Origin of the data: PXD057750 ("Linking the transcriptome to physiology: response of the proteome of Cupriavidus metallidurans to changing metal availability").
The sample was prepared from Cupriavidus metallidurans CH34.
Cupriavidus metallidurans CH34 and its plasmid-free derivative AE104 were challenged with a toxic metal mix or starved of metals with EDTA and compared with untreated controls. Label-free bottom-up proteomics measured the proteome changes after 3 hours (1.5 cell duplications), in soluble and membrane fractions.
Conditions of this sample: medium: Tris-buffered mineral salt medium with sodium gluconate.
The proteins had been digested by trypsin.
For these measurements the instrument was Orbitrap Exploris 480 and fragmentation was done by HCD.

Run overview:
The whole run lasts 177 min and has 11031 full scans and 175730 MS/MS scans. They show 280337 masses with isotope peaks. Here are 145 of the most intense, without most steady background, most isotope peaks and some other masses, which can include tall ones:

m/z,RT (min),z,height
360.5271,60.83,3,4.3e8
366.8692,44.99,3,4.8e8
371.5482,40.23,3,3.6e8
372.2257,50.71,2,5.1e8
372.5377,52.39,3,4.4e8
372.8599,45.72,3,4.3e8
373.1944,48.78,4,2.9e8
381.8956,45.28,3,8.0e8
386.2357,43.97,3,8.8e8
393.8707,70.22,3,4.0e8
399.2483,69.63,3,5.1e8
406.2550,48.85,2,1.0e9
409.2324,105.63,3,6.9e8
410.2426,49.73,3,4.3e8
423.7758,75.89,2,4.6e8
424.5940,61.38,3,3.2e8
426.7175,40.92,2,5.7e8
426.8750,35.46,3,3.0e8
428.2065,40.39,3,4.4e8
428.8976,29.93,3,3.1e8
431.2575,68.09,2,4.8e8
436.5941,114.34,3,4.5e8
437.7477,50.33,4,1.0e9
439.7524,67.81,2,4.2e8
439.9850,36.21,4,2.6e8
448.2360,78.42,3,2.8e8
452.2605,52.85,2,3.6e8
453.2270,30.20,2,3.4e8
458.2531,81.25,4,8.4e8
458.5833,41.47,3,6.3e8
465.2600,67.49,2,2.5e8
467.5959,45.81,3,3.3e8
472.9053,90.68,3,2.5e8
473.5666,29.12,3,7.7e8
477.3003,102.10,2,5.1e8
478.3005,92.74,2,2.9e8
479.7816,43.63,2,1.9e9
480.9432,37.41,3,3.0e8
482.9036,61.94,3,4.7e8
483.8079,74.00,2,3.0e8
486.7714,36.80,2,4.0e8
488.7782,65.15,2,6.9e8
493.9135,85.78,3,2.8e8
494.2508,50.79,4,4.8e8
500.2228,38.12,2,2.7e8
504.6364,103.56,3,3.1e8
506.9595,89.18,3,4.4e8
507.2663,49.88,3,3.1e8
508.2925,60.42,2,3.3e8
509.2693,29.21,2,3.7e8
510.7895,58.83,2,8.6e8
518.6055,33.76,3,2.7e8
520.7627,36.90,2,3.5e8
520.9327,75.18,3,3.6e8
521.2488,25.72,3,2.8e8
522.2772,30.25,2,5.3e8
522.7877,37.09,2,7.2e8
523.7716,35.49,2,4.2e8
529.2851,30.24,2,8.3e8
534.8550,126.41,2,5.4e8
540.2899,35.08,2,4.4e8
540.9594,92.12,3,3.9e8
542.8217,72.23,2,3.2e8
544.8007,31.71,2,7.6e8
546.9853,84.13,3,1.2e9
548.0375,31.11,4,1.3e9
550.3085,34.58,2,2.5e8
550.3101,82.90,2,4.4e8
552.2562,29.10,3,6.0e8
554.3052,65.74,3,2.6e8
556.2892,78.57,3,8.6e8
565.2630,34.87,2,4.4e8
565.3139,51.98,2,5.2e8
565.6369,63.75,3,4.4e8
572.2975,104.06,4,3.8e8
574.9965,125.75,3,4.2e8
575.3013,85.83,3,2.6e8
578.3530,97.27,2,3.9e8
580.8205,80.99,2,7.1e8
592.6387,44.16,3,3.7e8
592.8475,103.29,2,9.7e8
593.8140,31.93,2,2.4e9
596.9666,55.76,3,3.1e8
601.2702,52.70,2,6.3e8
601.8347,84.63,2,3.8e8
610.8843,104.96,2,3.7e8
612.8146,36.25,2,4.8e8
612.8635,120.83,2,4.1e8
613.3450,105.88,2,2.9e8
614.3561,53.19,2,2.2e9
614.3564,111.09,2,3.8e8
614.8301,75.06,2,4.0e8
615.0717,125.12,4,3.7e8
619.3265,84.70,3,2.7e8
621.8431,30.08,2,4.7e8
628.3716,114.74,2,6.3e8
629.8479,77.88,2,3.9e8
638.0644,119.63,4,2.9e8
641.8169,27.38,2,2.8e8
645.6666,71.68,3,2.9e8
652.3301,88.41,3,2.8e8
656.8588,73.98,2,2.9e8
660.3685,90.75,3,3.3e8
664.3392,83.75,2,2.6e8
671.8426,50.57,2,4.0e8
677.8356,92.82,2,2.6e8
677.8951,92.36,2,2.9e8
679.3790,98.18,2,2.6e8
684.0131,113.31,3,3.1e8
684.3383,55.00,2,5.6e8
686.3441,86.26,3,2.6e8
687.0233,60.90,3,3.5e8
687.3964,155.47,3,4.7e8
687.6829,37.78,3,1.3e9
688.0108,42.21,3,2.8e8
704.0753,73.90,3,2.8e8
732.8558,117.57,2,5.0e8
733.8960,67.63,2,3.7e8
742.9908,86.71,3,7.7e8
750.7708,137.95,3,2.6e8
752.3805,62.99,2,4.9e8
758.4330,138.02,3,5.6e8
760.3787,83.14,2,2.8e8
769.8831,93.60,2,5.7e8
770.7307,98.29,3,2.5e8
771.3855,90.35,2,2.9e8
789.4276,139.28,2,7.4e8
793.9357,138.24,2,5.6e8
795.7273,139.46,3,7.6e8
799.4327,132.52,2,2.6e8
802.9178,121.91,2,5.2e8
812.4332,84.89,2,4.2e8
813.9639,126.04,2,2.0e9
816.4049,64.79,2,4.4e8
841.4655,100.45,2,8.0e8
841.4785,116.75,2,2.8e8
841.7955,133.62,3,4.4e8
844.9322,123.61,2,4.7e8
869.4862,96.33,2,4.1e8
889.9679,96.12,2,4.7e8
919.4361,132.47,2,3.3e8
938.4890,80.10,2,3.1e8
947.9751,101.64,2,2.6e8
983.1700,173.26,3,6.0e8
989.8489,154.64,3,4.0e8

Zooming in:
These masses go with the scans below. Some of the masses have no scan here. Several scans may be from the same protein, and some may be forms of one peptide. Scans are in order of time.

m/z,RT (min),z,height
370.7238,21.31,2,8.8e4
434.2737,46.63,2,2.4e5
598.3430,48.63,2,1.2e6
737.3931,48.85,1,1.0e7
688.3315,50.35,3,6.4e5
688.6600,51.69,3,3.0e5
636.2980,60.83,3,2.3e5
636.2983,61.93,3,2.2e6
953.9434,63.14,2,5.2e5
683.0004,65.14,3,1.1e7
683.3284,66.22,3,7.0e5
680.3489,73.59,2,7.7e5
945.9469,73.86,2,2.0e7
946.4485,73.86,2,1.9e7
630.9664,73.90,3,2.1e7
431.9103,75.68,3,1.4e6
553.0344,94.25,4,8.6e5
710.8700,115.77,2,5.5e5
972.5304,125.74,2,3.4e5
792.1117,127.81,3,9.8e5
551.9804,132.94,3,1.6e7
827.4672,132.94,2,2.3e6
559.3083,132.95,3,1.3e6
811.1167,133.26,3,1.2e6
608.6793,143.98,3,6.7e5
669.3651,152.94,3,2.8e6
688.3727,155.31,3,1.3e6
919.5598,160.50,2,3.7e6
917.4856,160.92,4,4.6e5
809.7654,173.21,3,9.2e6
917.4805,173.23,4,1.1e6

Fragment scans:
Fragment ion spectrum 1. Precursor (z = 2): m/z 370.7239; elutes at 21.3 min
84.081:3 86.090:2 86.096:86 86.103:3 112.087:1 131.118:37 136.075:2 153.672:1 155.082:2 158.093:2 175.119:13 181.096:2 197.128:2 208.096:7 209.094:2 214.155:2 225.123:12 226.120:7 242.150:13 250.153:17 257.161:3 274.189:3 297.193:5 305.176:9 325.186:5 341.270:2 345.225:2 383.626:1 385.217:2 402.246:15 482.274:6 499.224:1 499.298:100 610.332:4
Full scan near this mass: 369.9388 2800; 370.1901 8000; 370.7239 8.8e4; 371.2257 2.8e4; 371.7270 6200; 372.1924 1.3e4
Candidate: IQPGAVR
Probability correct: 99%
Other possibilities: none
Assigned peaks: 499.298: y5, 86.096: imm L/I, 250.153: y5++, 402.246: y4, 242.150: b2, 175.119: y1, 225.123: b2-NH3, 226.120: QP internal, 482.274: y5-NH3, 325.186: PGAV internal, 610.332: y6-NH3, 257.161: y2-NH3, 274.189: y2, 155.082: PG internal, 345.225: y3, 214.155: a2, 158.093: y1-NH3, 385.217: y4-NH3, 112.087: imm R-NH3

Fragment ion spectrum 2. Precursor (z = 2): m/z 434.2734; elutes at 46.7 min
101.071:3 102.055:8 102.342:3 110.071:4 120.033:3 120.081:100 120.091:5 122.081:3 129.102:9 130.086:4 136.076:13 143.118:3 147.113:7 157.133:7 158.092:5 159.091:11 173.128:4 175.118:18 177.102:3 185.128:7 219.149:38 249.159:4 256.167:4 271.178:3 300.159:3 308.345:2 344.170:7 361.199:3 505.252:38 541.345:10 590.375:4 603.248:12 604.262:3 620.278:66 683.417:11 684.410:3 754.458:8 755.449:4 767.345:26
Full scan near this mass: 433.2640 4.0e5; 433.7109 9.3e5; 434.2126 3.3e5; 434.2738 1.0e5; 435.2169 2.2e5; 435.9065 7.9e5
Candidate: IAAAPLGVR
Probability correct: 75%
Other possibilities: something else (confidence 25%)
Assigned peaks: 175.118: y1, 683.417: y7, 541.345: y5, 754.458: y8, 185.128: b2, 157.133: a2, 158.092: y1-NH3, 256.167: b3, 271.178: y5++

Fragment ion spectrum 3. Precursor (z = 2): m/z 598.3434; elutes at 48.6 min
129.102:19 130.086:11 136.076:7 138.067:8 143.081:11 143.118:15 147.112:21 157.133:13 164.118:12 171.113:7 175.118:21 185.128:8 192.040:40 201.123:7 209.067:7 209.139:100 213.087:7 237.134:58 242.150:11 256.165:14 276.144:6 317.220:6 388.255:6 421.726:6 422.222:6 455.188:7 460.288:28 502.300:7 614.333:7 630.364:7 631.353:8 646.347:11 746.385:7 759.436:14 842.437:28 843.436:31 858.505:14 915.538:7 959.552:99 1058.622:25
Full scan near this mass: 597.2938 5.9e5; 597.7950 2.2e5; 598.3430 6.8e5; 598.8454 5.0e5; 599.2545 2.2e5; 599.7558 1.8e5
Candidate: HVTVLADTAIR
Probability correct: 99%
Other possibilities: none
Assigned peaks: 209.139: a2, 959.552: y9, 237.134: b2, 460.288: y4, 1058.622: y10, 175.118: y1, 759.436: y7, 858.505: y8, 157.133: LA-CO internal, 646.347: y6, 185.128: LA internal, 201.123: VT internal

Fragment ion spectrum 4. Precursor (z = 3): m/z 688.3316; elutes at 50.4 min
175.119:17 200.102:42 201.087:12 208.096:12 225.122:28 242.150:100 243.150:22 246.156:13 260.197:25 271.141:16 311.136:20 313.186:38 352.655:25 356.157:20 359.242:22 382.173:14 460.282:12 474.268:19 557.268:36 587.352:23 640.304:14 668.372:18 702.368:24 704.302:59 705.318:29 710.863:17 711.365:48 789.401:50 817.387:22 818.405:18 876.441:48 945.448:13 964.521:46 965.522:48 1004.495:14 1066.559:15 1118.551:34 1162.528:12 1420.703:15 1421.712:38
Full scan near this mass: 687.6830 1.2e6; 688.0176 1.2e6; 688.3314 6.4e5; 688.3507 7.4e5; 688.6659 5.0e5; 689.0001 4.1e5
Candidate: RAAEEM(ox)LQNQSSDLDLAR
Probability correct: 99%
Other possibilities: none
Assigned peaks: 704.302: b6, 789.401: y7, 876.441: y8, 557.268: b5, 1118.551: y10, 352.655: b6++, 702.368: y6, 587.352: y5, 359.242: y3, 817.387: b7, 474.268: y4, 175.119: y1, 640.304: b6-CH4SO, 1004.495: y9, 945.448: b8, 246.156: y2

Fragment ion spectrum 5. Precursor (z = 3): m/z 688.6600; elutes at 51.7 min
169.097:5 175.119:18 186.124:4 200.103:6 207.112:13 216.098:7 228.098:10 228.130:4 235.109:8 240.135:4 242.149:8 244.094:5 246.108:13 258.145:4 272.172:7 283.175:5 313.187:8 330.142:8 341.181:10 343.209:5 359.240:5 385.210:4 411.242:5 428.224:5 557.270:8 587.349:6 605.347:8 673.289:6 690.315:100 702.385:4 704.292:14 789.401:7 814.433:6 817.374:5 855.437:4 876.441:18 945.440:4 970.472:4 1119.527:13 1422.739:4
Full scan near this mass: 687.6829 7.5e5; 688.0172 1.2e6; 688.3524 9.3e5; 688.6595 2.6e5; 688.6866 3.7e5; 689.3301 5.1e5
Against scan 4, the neutral mass is about 0.99 Da heavier. Shared peaks include scan 4's b6, b7, b8, y1, y3, y5, y7 and y8. Shifted by that mass: that scan's y10 to 1119.527.
Candidate: RAAEEM(ox)LQN(deam)QSSDLDLAR
Probability correct: 65%
Other possibilities: RAAEEM(ox)LQNQ(deam)SSDLDLAR (confidence 25%)
Assigned peaks (best match): 175.119: y1, 876.441: y8, 704.292: b6, 1119.527: y10, 557.270: b5, 789.401: y7, 587.349: y5, 673.289: b12-NH3++, 817.374: b7, 359.240: y3, 428.224: b4, 702.385: y6, 945.440: b8

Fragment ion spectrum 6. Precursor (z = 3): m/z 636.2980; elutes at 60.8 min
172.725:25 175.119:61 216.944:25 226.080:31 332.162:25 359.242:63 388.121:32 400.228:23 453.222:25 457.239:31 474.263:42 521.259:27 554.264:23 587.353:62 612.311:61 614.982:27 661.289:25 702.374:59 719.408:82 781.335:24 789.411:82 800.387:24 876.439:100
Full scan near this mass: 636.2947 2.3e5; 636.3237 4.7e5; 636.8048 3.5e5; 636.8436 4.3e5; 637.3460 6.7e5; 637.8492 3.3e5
Relative to scan 4, this peptide measures about 156.10 Da lighter. Shared peaks include that scan's y1, y3, y4, y5, y6, y7 and y8. Shifted by that mass: scan 4's b7 to 661.289 (b6 here).
Candidate: AAEEM(ox)LQNQSSDLDLAR
Probability correct: 99%
Other possibilities: none
Assigned peaks: 876.439: y8, 789.411: y7, 359.242: y3, 587.353: y5, 175.119: y1, 702.374: y6, 474.263: y4, 457.239: y4-NH3, 661.289: b6

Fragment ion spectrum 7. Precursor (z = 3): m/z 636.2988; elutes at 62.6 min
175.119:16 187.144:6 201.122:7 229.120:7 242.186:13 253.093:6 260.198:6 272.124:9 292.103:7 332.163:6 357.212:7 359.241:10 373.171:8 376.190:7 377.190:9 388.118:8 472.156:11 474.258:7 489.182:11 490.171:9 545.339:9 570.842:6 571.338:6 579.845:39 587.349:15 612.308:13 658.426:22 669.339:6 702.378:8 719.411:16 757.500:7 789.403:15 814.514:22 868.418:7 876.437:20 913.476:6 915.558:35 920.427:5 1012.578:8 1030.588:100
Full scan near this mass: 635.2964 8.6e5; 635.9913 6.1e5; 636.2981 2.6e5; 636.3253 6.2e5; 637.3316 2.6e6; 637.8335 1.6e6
Same precursor as scan 6, but 2 min later. Shared peaks include scan 6's y1, y3, y4, y5, y6, y7 and y8.
Candidate: AAEEM(ox)LQNQSSDLDLAR
Probability correct: 99%
Other possibilities: none
Assigned peaks: 876.437: y8, 175.119: y1, 789.403: y7, 587.349: y5, 359.241: y3, 272.124: b3, 702.378: y6, 474.258: y4, 229.120: y4-NH3++

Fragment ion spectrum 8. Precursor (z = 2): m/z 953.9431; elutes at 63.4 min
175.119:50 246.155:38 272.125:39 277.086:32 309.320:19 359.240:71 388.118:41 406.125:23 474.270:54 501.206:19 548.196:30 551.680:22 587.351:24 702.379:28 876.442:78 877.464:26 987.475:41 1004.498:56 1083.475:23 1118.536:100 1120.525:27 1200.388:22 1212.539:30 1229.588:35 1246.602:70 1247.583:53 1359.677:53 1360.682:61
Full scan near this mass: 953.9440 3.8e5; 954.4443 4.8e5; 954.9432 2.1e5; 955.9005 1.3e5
The same neutral mass as scan 6, in a different charge state, but 3 min later. Shared peaks include that scan's y1, y3, y4, y5, y6 and y8.
Candidate: AAEEM(ox)LQNQSSDLDLAR
Probability correct: 99%
Other possibilities: none
Assigned peaks: 1118.536: y10, 876.442: y8, 359.240: y3, 1246.602: y11, 1360.682: y12 isotope, 1004.498: y9, 474.270: y4, 1359.677: y12, 175.119: y1, 388.118: EEM(ox)-H2O internal, 987.475: y9-NH3, 272.125: b3, 246.155: y2, 1229.588: y11-NH3, 277.086: EM(ox) internal, 548.196: b5, 702.379: y6, 587.351: y5, 406.125: EEM(ox) internal

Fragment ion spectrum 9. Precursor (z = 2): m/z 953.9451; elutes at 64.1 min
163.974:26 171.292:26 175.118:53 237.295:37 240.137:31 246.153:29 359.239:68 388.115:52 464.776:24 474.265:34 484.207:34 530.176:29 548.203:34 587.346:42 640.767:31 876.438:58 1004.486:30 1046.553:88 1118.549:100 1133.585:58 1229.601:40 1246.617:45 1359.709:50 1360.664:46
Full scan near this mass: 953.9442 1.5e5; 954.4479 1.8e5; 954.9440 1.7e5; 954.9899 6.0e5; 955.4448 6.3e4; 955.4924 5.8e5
Same neutral mass as scan 7, in a different charge state, but 2 min later. The peaks in common include that scan's y1, y3, y4, y5 and y8.
Candidate: AAEEM(ox)LQNQSSDLDLAR
Probability correct: 99%
Other possibilities: none
Assigned peaks: 1118.549: y10, 359.239: y3, 876.438: y8, 175.118: y1, 1359.709: y12, 1246.617: y11, 587.346: y5, 548.203: b5, 474.265: y4, 1004.486: y9, 246.153: y2

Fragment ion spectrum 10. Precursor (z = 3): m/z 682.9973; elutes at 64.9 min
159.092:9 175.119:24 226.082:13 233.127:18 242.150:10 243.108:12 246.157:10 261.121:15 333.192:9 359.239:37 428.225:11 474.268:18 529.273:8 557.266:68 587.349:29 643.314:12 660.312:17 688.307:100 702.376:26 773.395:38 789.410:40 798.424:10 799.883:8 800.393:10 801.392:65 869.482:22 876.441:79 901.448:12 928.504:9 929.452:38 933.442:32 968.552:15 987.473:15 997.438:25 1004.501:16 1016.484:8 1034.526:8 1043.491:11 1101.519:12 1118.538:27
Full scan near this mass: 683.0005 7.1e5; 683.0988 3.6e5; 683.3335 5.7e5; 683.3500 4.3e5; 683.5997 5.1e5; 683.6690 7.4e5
Compared with scan 4, this peptide measures about 16.00 Da lighter. Recurring here: that scan's y3, y4, y5, y6, y7, y8, y9 and y10. Shifted by that mass: that scan's b6 to 688.307, b7 to 801.392, b8 to 929.452.
Candidate: RAAEEMLQNQSSDLDLAR
Probability correct: 99%
Other possibilities: none
Assigned peaks: 688.307: b6, 876.441: y8, 557.266: b5, 801.392: b7, 789.410: y7, 773.395: a7, 929.452: b8, 359.239: y3, 587.349: y5, 1118.538: y10, 702.376: y6, 175.119: y1, 474.268: y4, 660.312: a6, 1004.501: y9, 987.473: y9-NH3, 1101.519: y10-NH3, 243.108: QN internal, 428.225: b4, 1043.491: b9, 242.150: LQ internal, 246.157: y2, 529.273: a5

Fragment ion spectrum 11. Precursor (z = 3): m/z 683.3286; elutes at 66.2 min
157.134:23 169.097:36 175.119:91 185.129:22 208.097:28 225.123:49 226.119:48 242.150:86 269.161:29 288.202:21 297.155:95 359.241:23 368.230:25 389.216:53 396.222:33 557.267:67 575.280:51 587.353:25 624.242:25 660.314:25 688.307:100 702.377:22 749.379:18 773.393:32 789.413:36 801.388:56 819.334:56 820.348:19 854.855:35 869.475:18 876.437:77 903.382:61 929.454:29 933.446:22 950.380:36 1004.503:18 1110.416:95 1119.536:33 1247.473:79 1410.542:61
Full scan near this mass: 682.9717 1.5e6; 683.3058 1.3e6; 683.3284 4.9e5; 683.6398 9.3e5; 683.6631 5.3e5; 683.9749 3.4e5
Compared with scan 10, the neutral mass is about 0.99 Da heavier. Recurring here: that scan's b8, y1, y3, y5, y6, y7, y8 and y9. Moved by the same mass: that scan's y10 to 1119.536.
Candidate: RAAEEMLQN(deam)QSSDLDLAR
Probability correct: 85%
Other possibilities: something else (confidence 15%)
Assigned peaks: 688.307: b6, 175.119: y1, 876.437: y8, 557.267: b5, 801.388: b7, 789.413: y7, 1119.536: y10, 773.393: a7, 929.454: b8, 660.314: a6, 587.353: y5, 359.241: y3, 702.377: y6, 1004.503: y9

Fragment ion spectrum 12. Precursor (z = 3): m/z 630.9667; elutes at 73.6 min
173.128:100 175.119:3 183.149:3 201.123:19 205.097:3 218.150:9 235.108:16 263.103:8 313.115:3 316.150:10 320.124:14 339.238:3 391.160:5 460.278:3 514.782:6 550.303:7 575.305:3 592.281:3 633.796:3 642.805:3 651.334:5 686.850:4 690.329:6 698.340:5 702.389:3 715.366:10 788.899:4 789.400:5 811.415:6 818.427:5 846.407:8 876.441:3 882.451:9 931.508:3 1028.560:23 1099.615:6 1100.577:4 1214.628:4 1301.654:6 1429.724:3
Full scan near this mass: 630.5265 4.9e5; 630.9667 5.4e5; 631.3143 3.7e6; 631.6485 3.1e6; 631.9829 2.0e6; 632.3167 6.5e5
Compared with scan 8, this peptide measures about 15.99 Da lighter. Recurring here: scan 8's y1, y6 and y8.
Candidate: AAEEMLQNQSSDLDLAR
Probability correct: 90%
Other possibilities: none
Assigned peaks: 789.400: y7, 876.441: y8, 175.119: y1, 702.389: y6
Likely interfering peptide: TVDFGASDAPLKDDELAK/3 at m/z 631.31, with 201.123: b2, 218.150: y2, 316.150: b3, 460.278: y4, 575.305: y5, 690.329: y6, 818.427: y7, 931.508: y8, 1028.560: y9, 1214.628: y11, 1301.654: y12, 1429.724: y14

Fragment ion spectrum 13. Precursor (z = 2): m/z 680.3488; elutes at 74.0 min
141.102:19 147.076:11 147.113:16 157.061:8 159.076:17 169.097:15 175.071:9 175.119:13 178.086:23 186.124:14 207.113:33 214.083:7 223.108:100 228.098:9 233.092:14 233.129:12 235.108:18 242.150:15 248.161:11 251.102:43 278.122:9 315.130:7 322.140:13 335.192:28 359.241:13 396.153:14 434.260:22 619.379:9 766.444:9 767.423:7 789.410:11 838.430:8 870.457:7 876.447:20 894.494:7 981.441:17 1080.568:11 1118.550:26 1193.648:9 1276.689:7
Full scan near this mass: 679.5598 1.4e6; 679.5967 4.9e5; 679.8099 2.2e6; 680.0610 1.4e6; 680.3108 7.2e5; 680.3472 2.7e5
Relative to scan 12, the neutral mass is about 531.20 Da lighter. Recurring here: that scan's y1, y7 and y8.
Candidate: LQNQSSDLDLAR
Probability correct: 80%
Other possibilities: something else (confidence 20%)
Assigned peaks: 1118.550: y10, 876.447: y8, 242.150: b2, 175.119: y1, 359.241: y3, 789.410: y7

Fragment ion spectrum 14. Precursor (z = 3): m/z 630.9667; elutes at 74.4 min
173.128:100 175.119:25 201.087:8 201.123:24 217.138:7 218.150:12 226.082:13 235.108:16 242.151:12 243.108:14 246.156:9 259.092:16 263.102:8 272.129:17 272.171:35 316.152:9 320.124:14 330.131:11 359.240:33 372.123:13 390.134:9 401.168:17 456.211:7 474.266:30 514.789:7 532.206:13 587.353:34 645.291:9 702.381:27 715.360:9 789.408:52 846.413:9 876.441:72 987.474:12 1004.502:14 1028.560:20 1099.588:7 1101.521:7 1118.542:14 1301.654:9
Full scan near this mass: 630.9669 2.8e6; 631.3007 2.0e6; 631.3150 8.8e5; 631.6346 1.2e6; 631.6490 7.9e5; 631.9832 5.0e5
Same precursor as scan 12. Shared peaks include scan 12's y1, y6, y7 and y8.
Candidate: AAEEMLQNQSSDLDLAR
Probability correct: 99%
Other possibilities: none
Assigned peaks: 876.441: y8, 789.408: y7, 587.353: y5, 359.240: y3, 474.266: y4, 702.381: y6, 175.119: y1, 401.168: b4, 259.092: EE internal, 243.108: QN internal, 1118.542: y10, 1004.502: y9, 532.206: b5, 372.123: EEM-H2O internal, 242.151: LQ internal, 987.474: y9-NH3, 330.131: AEE internal, 645.291: b6, 390.134: EEM internal, 246.156: y2, 316.152: SDL internal, 201.087: AE internal, 1101.521: y10-NH3

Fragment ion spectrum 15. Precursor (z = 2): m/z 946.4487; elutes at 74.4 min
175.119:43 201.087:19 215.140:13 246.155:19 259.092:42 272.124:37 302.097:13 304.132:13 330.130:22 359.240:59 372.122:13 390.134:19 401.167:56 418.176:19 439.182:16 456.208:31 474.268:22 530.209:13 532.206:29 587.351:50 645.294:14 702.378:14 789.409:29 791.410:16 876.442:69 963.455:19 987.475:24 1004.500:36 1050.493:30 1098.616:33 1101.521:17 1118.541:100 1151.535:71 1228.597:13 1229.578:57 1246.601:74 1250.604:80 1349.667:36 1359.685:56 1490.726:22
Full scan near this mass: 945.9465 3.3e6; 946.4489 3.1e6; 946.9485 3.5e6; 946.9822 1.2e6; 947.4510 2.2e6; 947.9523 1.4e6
Candidate: AAEEMLQNQSSDLDLAR at M+1
Probability correct: 99%
Other possibilities: none
Assigned peaks: 1118.541: y10, 1246.601: y11, 876.442: y8, 359.240: y3, 1229.578: y11-NH3, 1359.685: y12, 401.167: b4, 587.351: y5, 175.119: y1, 259.092: EE internal, 272.124: b3, 1004.500: y9, 532.206: b5, 789.409: y7, 987.475: y9-NH3, 330.130: AEE internal, 474.268: y4, 1490.726: y13, 390.134: EEM internal, 201.087: AE internal, 246.155: y2, 1101.521: y10-NH3, 645.294: b6, 702.378: y6, 372.122: EEM-H2O internal, 1228.597: y11-H2O

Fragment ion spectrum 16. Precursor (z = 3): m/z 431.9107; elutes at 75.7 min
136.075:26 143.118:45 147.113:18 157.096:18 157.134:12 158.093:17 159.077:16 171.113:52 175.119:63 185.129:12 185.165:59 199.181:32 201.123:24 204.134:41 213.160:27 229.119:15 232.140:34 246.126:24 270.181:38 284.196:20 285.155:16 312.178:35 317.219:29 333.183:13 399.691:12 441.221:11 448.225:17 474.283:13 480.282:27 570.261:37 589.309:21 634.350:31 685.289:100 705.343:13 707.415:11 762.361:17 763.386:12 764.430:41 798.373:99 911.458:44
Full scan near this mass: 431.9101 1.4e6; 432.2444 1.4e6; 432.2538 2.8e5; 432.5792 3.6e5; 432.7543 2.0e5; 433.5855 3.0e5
Candidate: LGLVIIDEEHR
Probability correct: 99%
Other possibilities: none
Assigned peaks: 685.289: y5, 798.373: y6, 175.119: y1, 185.165: LV-CO internal, 171.113: b2, 143.118: a2, 911.458: y7, 270.181: GLV internal, 570.261: y4, 312.178: y2, 213.160: LV internal, 201.123: ID-CO internal, 284.196: b3, 158.093: y1-NH3, 229.119: ID internal, 399.691: y6++, 441.221: y3

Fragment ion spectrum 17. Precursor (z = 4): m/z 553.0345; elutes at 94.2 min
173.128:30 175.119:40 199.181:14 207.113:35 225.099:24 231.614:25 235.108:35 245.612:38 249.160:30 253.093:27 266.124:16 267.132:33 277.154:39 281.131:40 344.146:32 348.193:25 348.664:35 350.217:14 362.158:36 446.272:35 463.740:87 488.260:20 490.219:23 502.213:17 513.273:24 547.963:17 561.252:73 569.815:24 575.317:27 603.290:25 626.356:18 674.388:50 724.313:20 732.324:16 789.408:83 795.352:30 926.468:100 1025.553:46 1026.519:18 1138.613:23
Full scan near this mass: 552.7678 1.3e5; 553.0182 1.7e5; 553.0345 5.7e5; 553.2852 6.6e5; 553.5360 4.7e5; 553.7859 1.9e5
Candidate: SHHQAYAYLLVHDVEGLTR
Probability correct: 99%
Other possibilities: none
Assigned peaks: 926.468: y8, 463.740: y8++, 789.408: y7, 561.252: b5, 674.388: y6, 1025.553: y9, 175.119: y1, 281.131: b5++, 277.154: YL internal, 245.612: b4++, 362.158: b3, 446.272: y4, 235.108: AY internal, 207.113: AY-CO internal, 344.146: b3-H2O, 795.352: b7, 249.160: YL-CO internal, 575.317: y5, 253.093: HD internal, 348.193: AYL internal, 513.273: y9++, 225.099: b2, 569.815: y10++, 490.219: b4, 1138.613: y10, 724.313: b6, 626.356: y11++, 266.124: HQ internal, 350.217: LVH internal

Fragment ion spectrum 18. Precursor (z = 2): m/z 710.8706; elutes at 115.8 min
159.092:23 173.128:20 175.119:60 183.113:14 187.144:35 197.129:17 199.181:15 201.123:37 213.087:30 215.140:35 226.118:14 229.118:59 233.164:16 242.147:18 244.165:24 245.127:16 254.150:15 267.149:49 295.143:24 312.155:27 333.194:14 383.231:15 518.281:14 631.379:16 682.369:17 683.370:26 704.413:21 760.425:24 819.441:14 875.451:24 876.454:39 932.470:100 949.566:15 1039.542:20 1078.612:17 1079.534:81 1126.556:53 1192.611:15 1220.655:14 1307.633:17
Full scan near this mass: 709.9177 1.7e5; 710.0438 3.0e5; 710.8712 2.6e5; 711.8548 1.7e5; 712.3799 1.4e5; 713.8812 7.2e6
Candidate: IDLFGDEIETIR
Probability correct: 99%
Other possibilities: none
Assigned peaks: 932.470: y8, 1079.534: y9, 175.119: y1, 229.118: b2, 201.123: a2, 875.451: y7, 760.425: y6, 1307.633: y11, 631.379: y5, 1192.611: y10

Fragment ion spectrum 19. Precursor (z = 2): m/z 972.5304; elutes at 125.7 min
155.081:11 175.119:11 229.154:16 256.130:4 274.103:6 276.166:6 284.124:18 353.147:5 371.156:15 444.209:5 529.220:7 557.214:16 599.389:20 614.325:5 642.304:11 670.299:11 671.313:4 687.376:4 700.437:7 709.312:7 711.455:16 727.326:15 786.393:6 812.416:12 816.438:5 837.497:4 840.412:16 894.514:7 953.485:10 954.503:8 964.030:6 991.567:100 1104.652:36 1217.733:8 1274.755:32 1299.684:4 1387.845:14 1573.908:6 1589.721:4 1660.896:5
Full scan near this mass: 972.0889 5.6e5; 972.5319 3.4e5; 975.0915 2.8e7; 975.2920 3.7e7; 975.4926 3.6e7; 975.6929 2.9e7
Candidate: PGESGELGILPGHTPLITR
Probability correct: 99%
Other possibilities: none
Assigned peaks: 991.567: y9, 1104.652: y10, 1274.755: y12, 599.389: y5, 284.124: b3, 840.412: b9, 557.214: b6, 371.156: b4, 727.326: b8, 1387.845: y13, 812.416: a9, 642.304: a7, 670.299: b7, 155.081: b2, 175.119: y1, 953.485: b10, 1217.733: y11, 700.437: y6, 709.312: b8-H2O, 894.514: y8, 1573.908: y15, 276.166: y2, 274.103: GES internal, 353.147: b4-H2O, 256.130: a3, 837.497: y7

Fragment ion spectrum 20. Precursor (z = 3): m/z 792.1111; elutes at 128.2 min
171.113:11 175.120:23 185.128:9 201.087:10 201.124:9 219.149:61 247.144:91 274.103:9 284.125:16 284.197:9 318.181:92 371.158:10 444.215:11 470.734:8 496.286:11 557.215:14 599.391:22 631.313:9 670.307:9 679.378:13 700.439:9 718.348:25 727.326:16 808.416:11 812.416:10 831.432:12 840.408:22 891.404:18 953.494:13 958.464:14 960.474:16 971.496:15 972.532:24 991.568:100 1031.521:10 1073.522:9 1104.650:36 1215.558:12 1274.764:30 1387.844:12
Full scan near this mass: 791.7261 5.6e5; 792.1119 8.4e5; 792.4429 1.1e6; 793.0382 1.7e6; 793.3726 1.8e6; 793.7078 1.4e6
Against scan 19, this peptide measures about 430.27 Da heavier. The peaks in common include that scan's y1, y5, y6, y9, y10, y12 and y13.
Candidate: FVALPGESGELGILPGHTPLITR
Probability correct: 90%
Other possibilities: none
Assigned peaks: 991.568: y9, 318.181: b3, 247.144: b2, 219.149: a2, 1104.650: y10, 1274.764: y12, 972.532: y19++, 175.120: y1, 599.391: y5, 284.125: PGE internal, 1387.844: y13, 171.113: VA internal, 496.286: y9++, 371.158: PGES internal, 185.128: AL internal, 700.439: y6, 274.103: GES internal, 284.197: VAL internal
Likely interfering peptide: HYLQFSDLSADEYEYLLDR/3 at m/z 793.04, with 679.378: y5, 808.416: y6, 891.404: b7, 1215.558: y9

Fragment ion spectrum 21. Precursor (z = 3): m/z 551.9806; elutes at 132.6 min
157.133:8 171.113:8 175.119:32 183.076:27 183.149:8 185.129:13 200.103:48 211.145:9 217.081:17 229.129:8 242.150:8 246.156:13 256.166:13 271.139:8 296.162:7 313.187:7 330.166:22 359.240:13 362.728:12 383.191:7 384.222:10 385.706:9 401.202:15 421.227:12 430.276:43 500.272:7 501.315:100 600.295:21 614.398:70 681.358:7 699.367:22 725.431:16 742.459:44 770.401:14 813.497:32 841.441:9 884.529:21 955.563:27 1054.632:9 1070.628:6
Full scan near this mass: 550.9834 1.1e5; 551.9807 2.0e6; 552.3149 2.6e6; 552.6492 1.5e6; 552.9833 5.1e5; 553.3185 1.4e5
Candidate: AQSELAVAAAQLAAIAR
Probability correct: 99%
Other possibilities: none
Assigned peaks: 501.315: y5, 614.398: y6, 200.103: b2, 742.459: y7, 430.276: y4, 813.497: y8, 175.119: y1, 955.563: y10, 183.076: b2-NH3, 330.166: SEL internal, 699.367: b7, 600.295: b6, 884.529: y9, 217.081: SE internal, 725.431: y7-NH3, 401.202: SELA internal, 770.401: b8, 359.240: y3, 246.156: y2, 256.166: LAA internal, 185.129: LA internal, 384.222: AAQL internal, 841.441: b9, 1054.632: y11, 242.150: QL internal, 271.139: AAQ internal, 229.129: y2-NH3, 157.133: LA-CO internal, 171.113: AV internal, 681.358: b7-H2O, 313.187: AQL internal

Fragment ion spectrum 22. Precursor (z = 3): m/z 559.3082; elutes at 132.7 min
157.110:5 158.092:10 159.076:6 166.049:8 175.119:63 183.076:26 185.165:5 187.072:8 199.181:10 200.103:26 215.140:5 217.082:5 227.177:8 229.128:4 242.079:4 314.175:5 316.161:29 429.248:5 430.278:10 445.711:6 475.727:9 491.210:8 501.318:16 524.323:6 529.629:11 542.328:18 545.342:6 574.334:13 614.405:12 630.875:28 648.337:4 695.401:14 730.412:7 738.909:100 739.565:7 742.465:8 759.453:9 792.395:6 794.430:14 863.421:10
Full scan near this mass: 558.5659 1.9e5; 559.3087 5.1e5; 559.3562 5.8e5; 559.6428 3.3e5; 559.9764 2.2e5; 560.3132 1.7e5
Candidate: not identified

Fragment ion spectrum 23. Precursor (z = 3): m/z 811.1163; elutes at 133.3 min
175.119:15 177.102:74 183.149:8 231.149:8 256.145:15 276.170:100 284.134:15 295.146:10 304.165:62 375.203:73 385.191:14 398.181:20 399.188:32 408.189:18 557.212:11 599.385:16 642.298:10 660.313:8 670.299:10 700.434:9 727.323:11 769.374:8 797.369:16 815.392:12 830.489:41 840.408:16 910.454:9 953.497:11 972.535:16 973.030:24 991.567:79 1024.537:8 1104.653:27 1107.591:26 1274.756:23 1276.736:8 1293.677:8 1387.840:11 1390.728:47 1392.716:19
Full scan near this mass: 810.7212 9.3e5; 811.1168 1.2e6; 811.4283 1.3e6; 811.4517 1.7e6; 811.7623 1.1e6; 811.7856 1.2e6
Against scan 20, the neutral mass is about 57.02 Da heavier. The peaks in common include that scan's y1, y5, y6, y9, y10, y12, y13 and y19++. Moved by the same mass: that scan's b2 to 304.165, b3 to 375.203.
Candidate: (cam)-FVALPGESGELGILPGHTPLITR
Probability correct: 70%
Other possibilities: something else (confidence 30%)
Assigned peaks: 991.567: y9, 177.102: a1, 375.203: b3, 304.165: b2, 1104.653: y10, 973.030: y19++ isotope, 1274.756: y12, 972.535: y19++, 599.385: y5, 175.119: y1, 1387.840: y13, 700.434: y6

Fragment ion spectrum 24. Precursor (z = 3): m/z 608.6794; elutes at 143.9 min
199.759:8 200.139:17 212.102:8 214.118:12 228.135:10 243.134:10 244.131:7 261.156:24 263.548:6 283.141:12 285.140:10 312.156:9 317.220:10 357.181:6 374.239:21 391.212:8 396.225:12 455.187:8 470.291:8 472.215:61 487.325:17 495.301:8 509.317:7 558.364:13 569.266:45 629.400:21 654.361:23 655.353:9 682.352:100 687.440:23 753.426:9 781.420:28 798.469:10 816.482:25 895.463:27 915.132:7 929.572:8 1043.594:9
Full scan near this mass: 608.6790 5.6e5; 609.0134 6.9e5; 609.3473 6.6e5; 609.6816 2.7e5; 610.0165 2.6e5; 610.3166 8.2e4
Candidate: RAEDPLVNLESLLLNK
Probability correct: 99%
Other possibilities: none
Assigned peaks: 682.352: b6, 472.215: b4, 569.266: b5, 781.420: b7, 895.463: b8, 816.482: y7, 261.156: y2, 687.440: y6, 654.361: a6, 374.239: y3, 487.325: y4, 200.139: NL-CO internal, 214.118: VN internal, 798.469: y7-H2O, 228.135: NL internal, 285.140: b5++, 243.134: LE internal, 753.426: a7, 929.572: y8, 455.187: b4-NH3, 391.212: b7++, 244.131: y2-NH3

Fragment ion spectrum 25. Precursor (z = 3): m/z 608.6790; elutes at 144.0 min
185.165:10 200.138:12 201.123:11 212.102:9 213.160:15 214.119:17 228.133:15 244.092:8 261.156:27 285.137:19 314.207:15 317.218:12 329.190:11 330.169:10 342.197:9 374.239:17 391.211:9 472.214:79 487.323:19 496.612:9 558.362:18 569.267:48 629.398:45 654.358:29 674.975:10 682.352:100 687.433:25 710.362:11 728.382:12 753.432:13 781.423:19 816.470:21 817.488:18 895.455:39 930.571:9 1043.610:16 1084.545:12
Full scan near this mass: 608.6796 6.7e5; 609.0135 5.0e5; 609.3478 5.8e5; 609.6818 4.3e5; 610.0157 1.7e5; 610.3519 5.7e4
Same precursor as scan 24 and at about the same time. Recurring here: scan 24's b6, b7, b7++, b8, y2, y3, y4 and y6.
Candidate: RAEDPLVNLESLLLNK
Probability correct: 99%
Other possibilities: none
Assigned peaks: 682.352: b6, 472.214: b4, 569.267: b5, 895.455: b8, 654.358: a6, 261.156: y2, 687.433: y6, 781.423: b7, 285.137: b5++, 487.323: y4, 374.239: y3, 214.119: VN internal, 1043.610: y9, 213.160: LV internal, 228.133: NL internal, 314.207: SLL internal, 200.138: NL-CO internal, 329.190: a3, 201.123: SL internal, 185.165: LV-CO internal, 391.211: b7++
Likely interfering peptide: EEIKEVLAGDIAAAVGLK/3 at m/z 609.35, with 317.218: y3, 558.362: y6, 629.398: y7, 728.382: b6, 1084.545: b10

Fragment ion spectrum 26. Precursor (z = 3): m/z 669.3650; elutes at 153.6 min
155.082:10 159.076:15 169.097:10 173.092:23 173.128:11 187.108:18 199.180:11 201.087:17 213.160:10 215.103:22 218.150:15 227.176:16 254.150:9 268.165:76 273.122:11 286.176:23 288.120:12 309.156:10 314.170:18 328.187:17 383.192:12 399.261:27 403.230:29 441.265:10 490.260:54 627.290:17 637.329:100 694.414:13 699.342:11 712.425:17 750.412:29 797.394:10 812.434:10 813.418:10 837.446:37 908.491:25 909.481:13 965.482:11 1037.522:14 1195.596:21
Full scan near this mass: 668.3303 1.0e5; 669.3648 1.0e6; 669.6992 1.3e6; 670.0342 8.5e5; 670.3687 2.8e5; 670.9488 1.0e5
Candidate: ATILVDVVSAEASIFSGQAK
Probability correct: 99%
Other possibilities: none
Assigned peaks: 637.329: y6, 268.165: b3-H2O, 490.260: y5, 837.446: y8, 750.412: y7, 403.230: y4, 399.261: b4, 908.491: y9, 286.176: b3, 173.092: b2, 215.103: VD internal, 1195.596: y12, 187.108: VS internal, 314.170: VDV internal, 201.087: AE internal, 328.187: LVD internal, 712.425: b7, 227.176: IL internal, 218.150: y2, 159.076: SA internal, 1037.522: y10, 694.414: b7-H2O, 288.120: SAE internal, 199.180: IL-CO internal, 273.122: SGQ internal, 213.160: LV internal, 169.097: VS-H2O internal, 155.082: b2-H2O

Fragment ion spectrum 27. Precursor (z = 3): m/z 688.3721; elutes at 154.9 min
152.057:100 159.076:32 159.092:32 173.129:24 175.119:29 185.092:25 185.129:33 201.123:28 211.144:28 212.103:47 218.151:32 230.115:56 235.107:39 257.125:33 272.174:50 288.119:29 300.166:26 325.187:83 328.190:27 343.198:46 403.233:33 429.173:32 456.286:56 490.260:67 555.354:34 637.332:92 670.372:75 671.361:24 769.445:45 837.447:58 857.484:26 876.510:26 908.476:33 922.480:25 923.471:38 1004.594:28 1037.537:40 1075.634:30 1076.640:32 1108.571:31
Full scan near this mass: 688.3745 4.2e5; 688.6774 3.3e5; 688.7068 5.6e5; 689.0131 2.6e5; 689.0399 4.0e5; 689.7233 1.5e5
Compared with scan 26, the neutral mass is about 57.02 Da heavier. Shared peaks include that scan's y2, y4, y5, y6, y8, y9 and y10. Shifted by that mass: scan 26's b2 to 230.115, b3 to 343.198, b4 to 456.286, b7 to 769.445.
Candidate: (cam)-ATILVDVVSAEASIFSGQAK
Probability correct: 75%
Other possibilities: something else (confidence 25%)
Assigned peaks: 637.332: y6, 325.187: b3-H2O, 670.372: b6, 490.260: y5, 837.447: y8, 230.115: b2, 456.286: b4, 212.103: b2-H2O, 343.198: b3, 769.445: b7, 1037.537: y10, 235.107: FS internal, 555.354: b5, 257.125: GQA internal, 403.233: y4, 908.476: y9, 218.151: y2, 159.076: SA internal, 1108.571: y11, 288.119: SAE internal, 201.123: y2-NH3, 328.190: LVD internal

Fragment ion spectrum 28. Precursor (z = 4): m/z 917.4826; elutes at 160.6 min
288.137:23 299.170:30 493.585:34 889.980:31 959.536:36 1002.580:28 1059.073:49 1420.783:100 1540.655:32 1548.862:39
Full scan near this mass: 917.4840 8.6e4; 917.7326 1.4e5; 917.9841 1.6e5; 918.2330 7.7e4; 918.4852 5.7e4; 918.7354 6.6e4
Candidate: IEKEDGGEEFVFVAGGILEVQPQHVTVLADTAIR
Probability correct: 60%
Other possibilities: something else (confidence 40%)
Assigned peaks: 1420.783: y13, 1059.073: y20++, 1548.862: y14, 959.536: y9, 299.170: AGGI internal

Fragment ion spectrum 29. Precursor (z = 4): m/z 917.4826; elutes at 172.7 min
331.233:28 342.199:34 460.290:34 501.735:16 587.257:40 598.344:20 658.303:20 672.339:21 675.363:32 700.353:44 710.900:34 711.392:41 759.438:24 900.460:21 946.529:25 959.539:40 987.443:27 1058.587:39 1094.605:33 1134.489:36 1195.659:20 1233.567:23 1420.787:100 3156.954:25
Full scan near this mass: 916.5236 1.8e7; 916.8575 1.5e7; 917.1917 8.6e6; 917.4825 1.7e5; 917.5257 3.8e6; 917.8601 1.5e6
Against scan 3, this peptide measures about 2471.23 Da heavier. The peaks in common include scan 3's y4, y7 and y9.
Candidate: IEKEDGGEEFVFVAGGILEVQPQHVTVLADTAIR
Probability correct: 90%
Other possibilities: none
Assigned peaks: 1420.787: y13, 959.539: y9, 1134.489: b10, 460.290: y4, 710.900: y13++, 1094.605: y21++, 987.443: b9, 759.438: y7, 1233.567: b11, 598.344: y11++, 1195.659: y11

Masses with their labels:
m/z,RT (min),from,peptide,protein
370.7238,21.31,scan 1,IQPGAVR,atpC
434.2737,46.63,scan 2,IAAAPLGVR (uncertain),"mfd, if the peptide is right"
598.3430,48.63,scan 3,HVTVLADTAIR,atpC
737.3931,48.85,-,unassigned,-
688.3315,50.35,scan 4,RAAEEM(ox)LQNQSSDLDLAR,atpC
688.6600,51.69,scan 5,RAAEEM(ox)LQN(deam)QSSDLDLAR (uncertain),atpC
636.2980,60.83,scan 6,AAEEM(ox)LQNQSSDLDLAR,atpC
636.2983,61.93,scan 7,AAEEM(ox)LQNQSSDLDLAR,atpC
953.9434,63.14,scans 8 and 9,AAEEM(ox)LQNQSSDLDLAR,atpC
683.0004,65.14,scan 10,RAAEEMLQNQSSDLDLAR,atpC
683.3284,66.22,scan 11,RAAEEMLQN(deam)QSSDLDLAR,atpC
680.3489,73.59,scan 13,LQNQSSDLDLAR (uncertain),"atpC, if the peptide is right"
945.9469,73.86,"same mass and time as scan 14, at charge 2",AAEEMLQNQSSDLDLAR,atpC
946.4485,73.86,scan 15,AAEEMLQNQSSDLDLAR at M+1,atpC
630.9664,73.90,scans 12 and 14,AAEEMLQNQSSDLDLAR,atpC
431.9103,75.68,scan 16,LGLVIIDEEHR,mfd
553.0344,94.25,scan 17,SHHQAYAYLLVHDVEGLTR,mfd
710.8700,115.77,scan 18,IDLFGDEIETIR,mfd
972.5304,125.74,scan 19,PGESGELGILPGHTPLITR,atpC
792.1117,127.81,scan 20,FVALPGESGELGILPGHTPLITR,atpC
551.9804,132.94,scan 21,AQSELAVAAAQLAAIAR,atpC
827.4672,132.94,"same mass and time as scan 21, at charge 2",AQSELAVAAAQLAAIAR,atpC
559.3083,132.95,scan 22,unassigned,-
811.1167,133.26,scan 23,(cam)-FVALPGESGELGILPGHTPLITR (uncertain),"atpC, if the peptide is right"
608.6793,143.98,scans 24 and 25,RAEDPLVNLESLLLNK,mfd
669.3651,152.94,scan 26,ATILVDVVSAEASIFSGQAK,atpC
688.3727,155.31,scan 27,(cam)-ATILVDVVSAEASIFSGQAK (uncertain),"atpC, if the peptide is right"
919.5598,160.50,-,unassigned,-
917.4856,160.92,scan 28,IEKEDGGEEFVFVAGGILEVQPQHVTVLADTAIR (uncertain),"atpC, if the peptide is right"
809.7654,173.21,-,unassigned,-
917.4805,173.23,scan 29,IEKEDGGEEFVFVAGGILEVQPQHVTVLADTAIR,atpC

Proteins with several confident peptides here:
- Scans 1, 3, 4, 5, 6, 7, 8, 9, 10, 11, 12, 14, 15, 19, 20, 21, 26 and 29: 9 peptides of ATP synthase epsilon chain (atpC, Q1LHL1). These scans cover residues 2-85 and 99-133 of its 138 residues. Scans 13, 23, 27 and 28 may belong here too.
- Scans 16, 17, 18, 24 and 25: 4 peptides of Transcription-repair-coupling factor (mfd, Q1LLZ2). These scans cover residues 191-202, 371-386, 731-741 and 914-932 of its 1150 residues. Scan 2 may belong here too.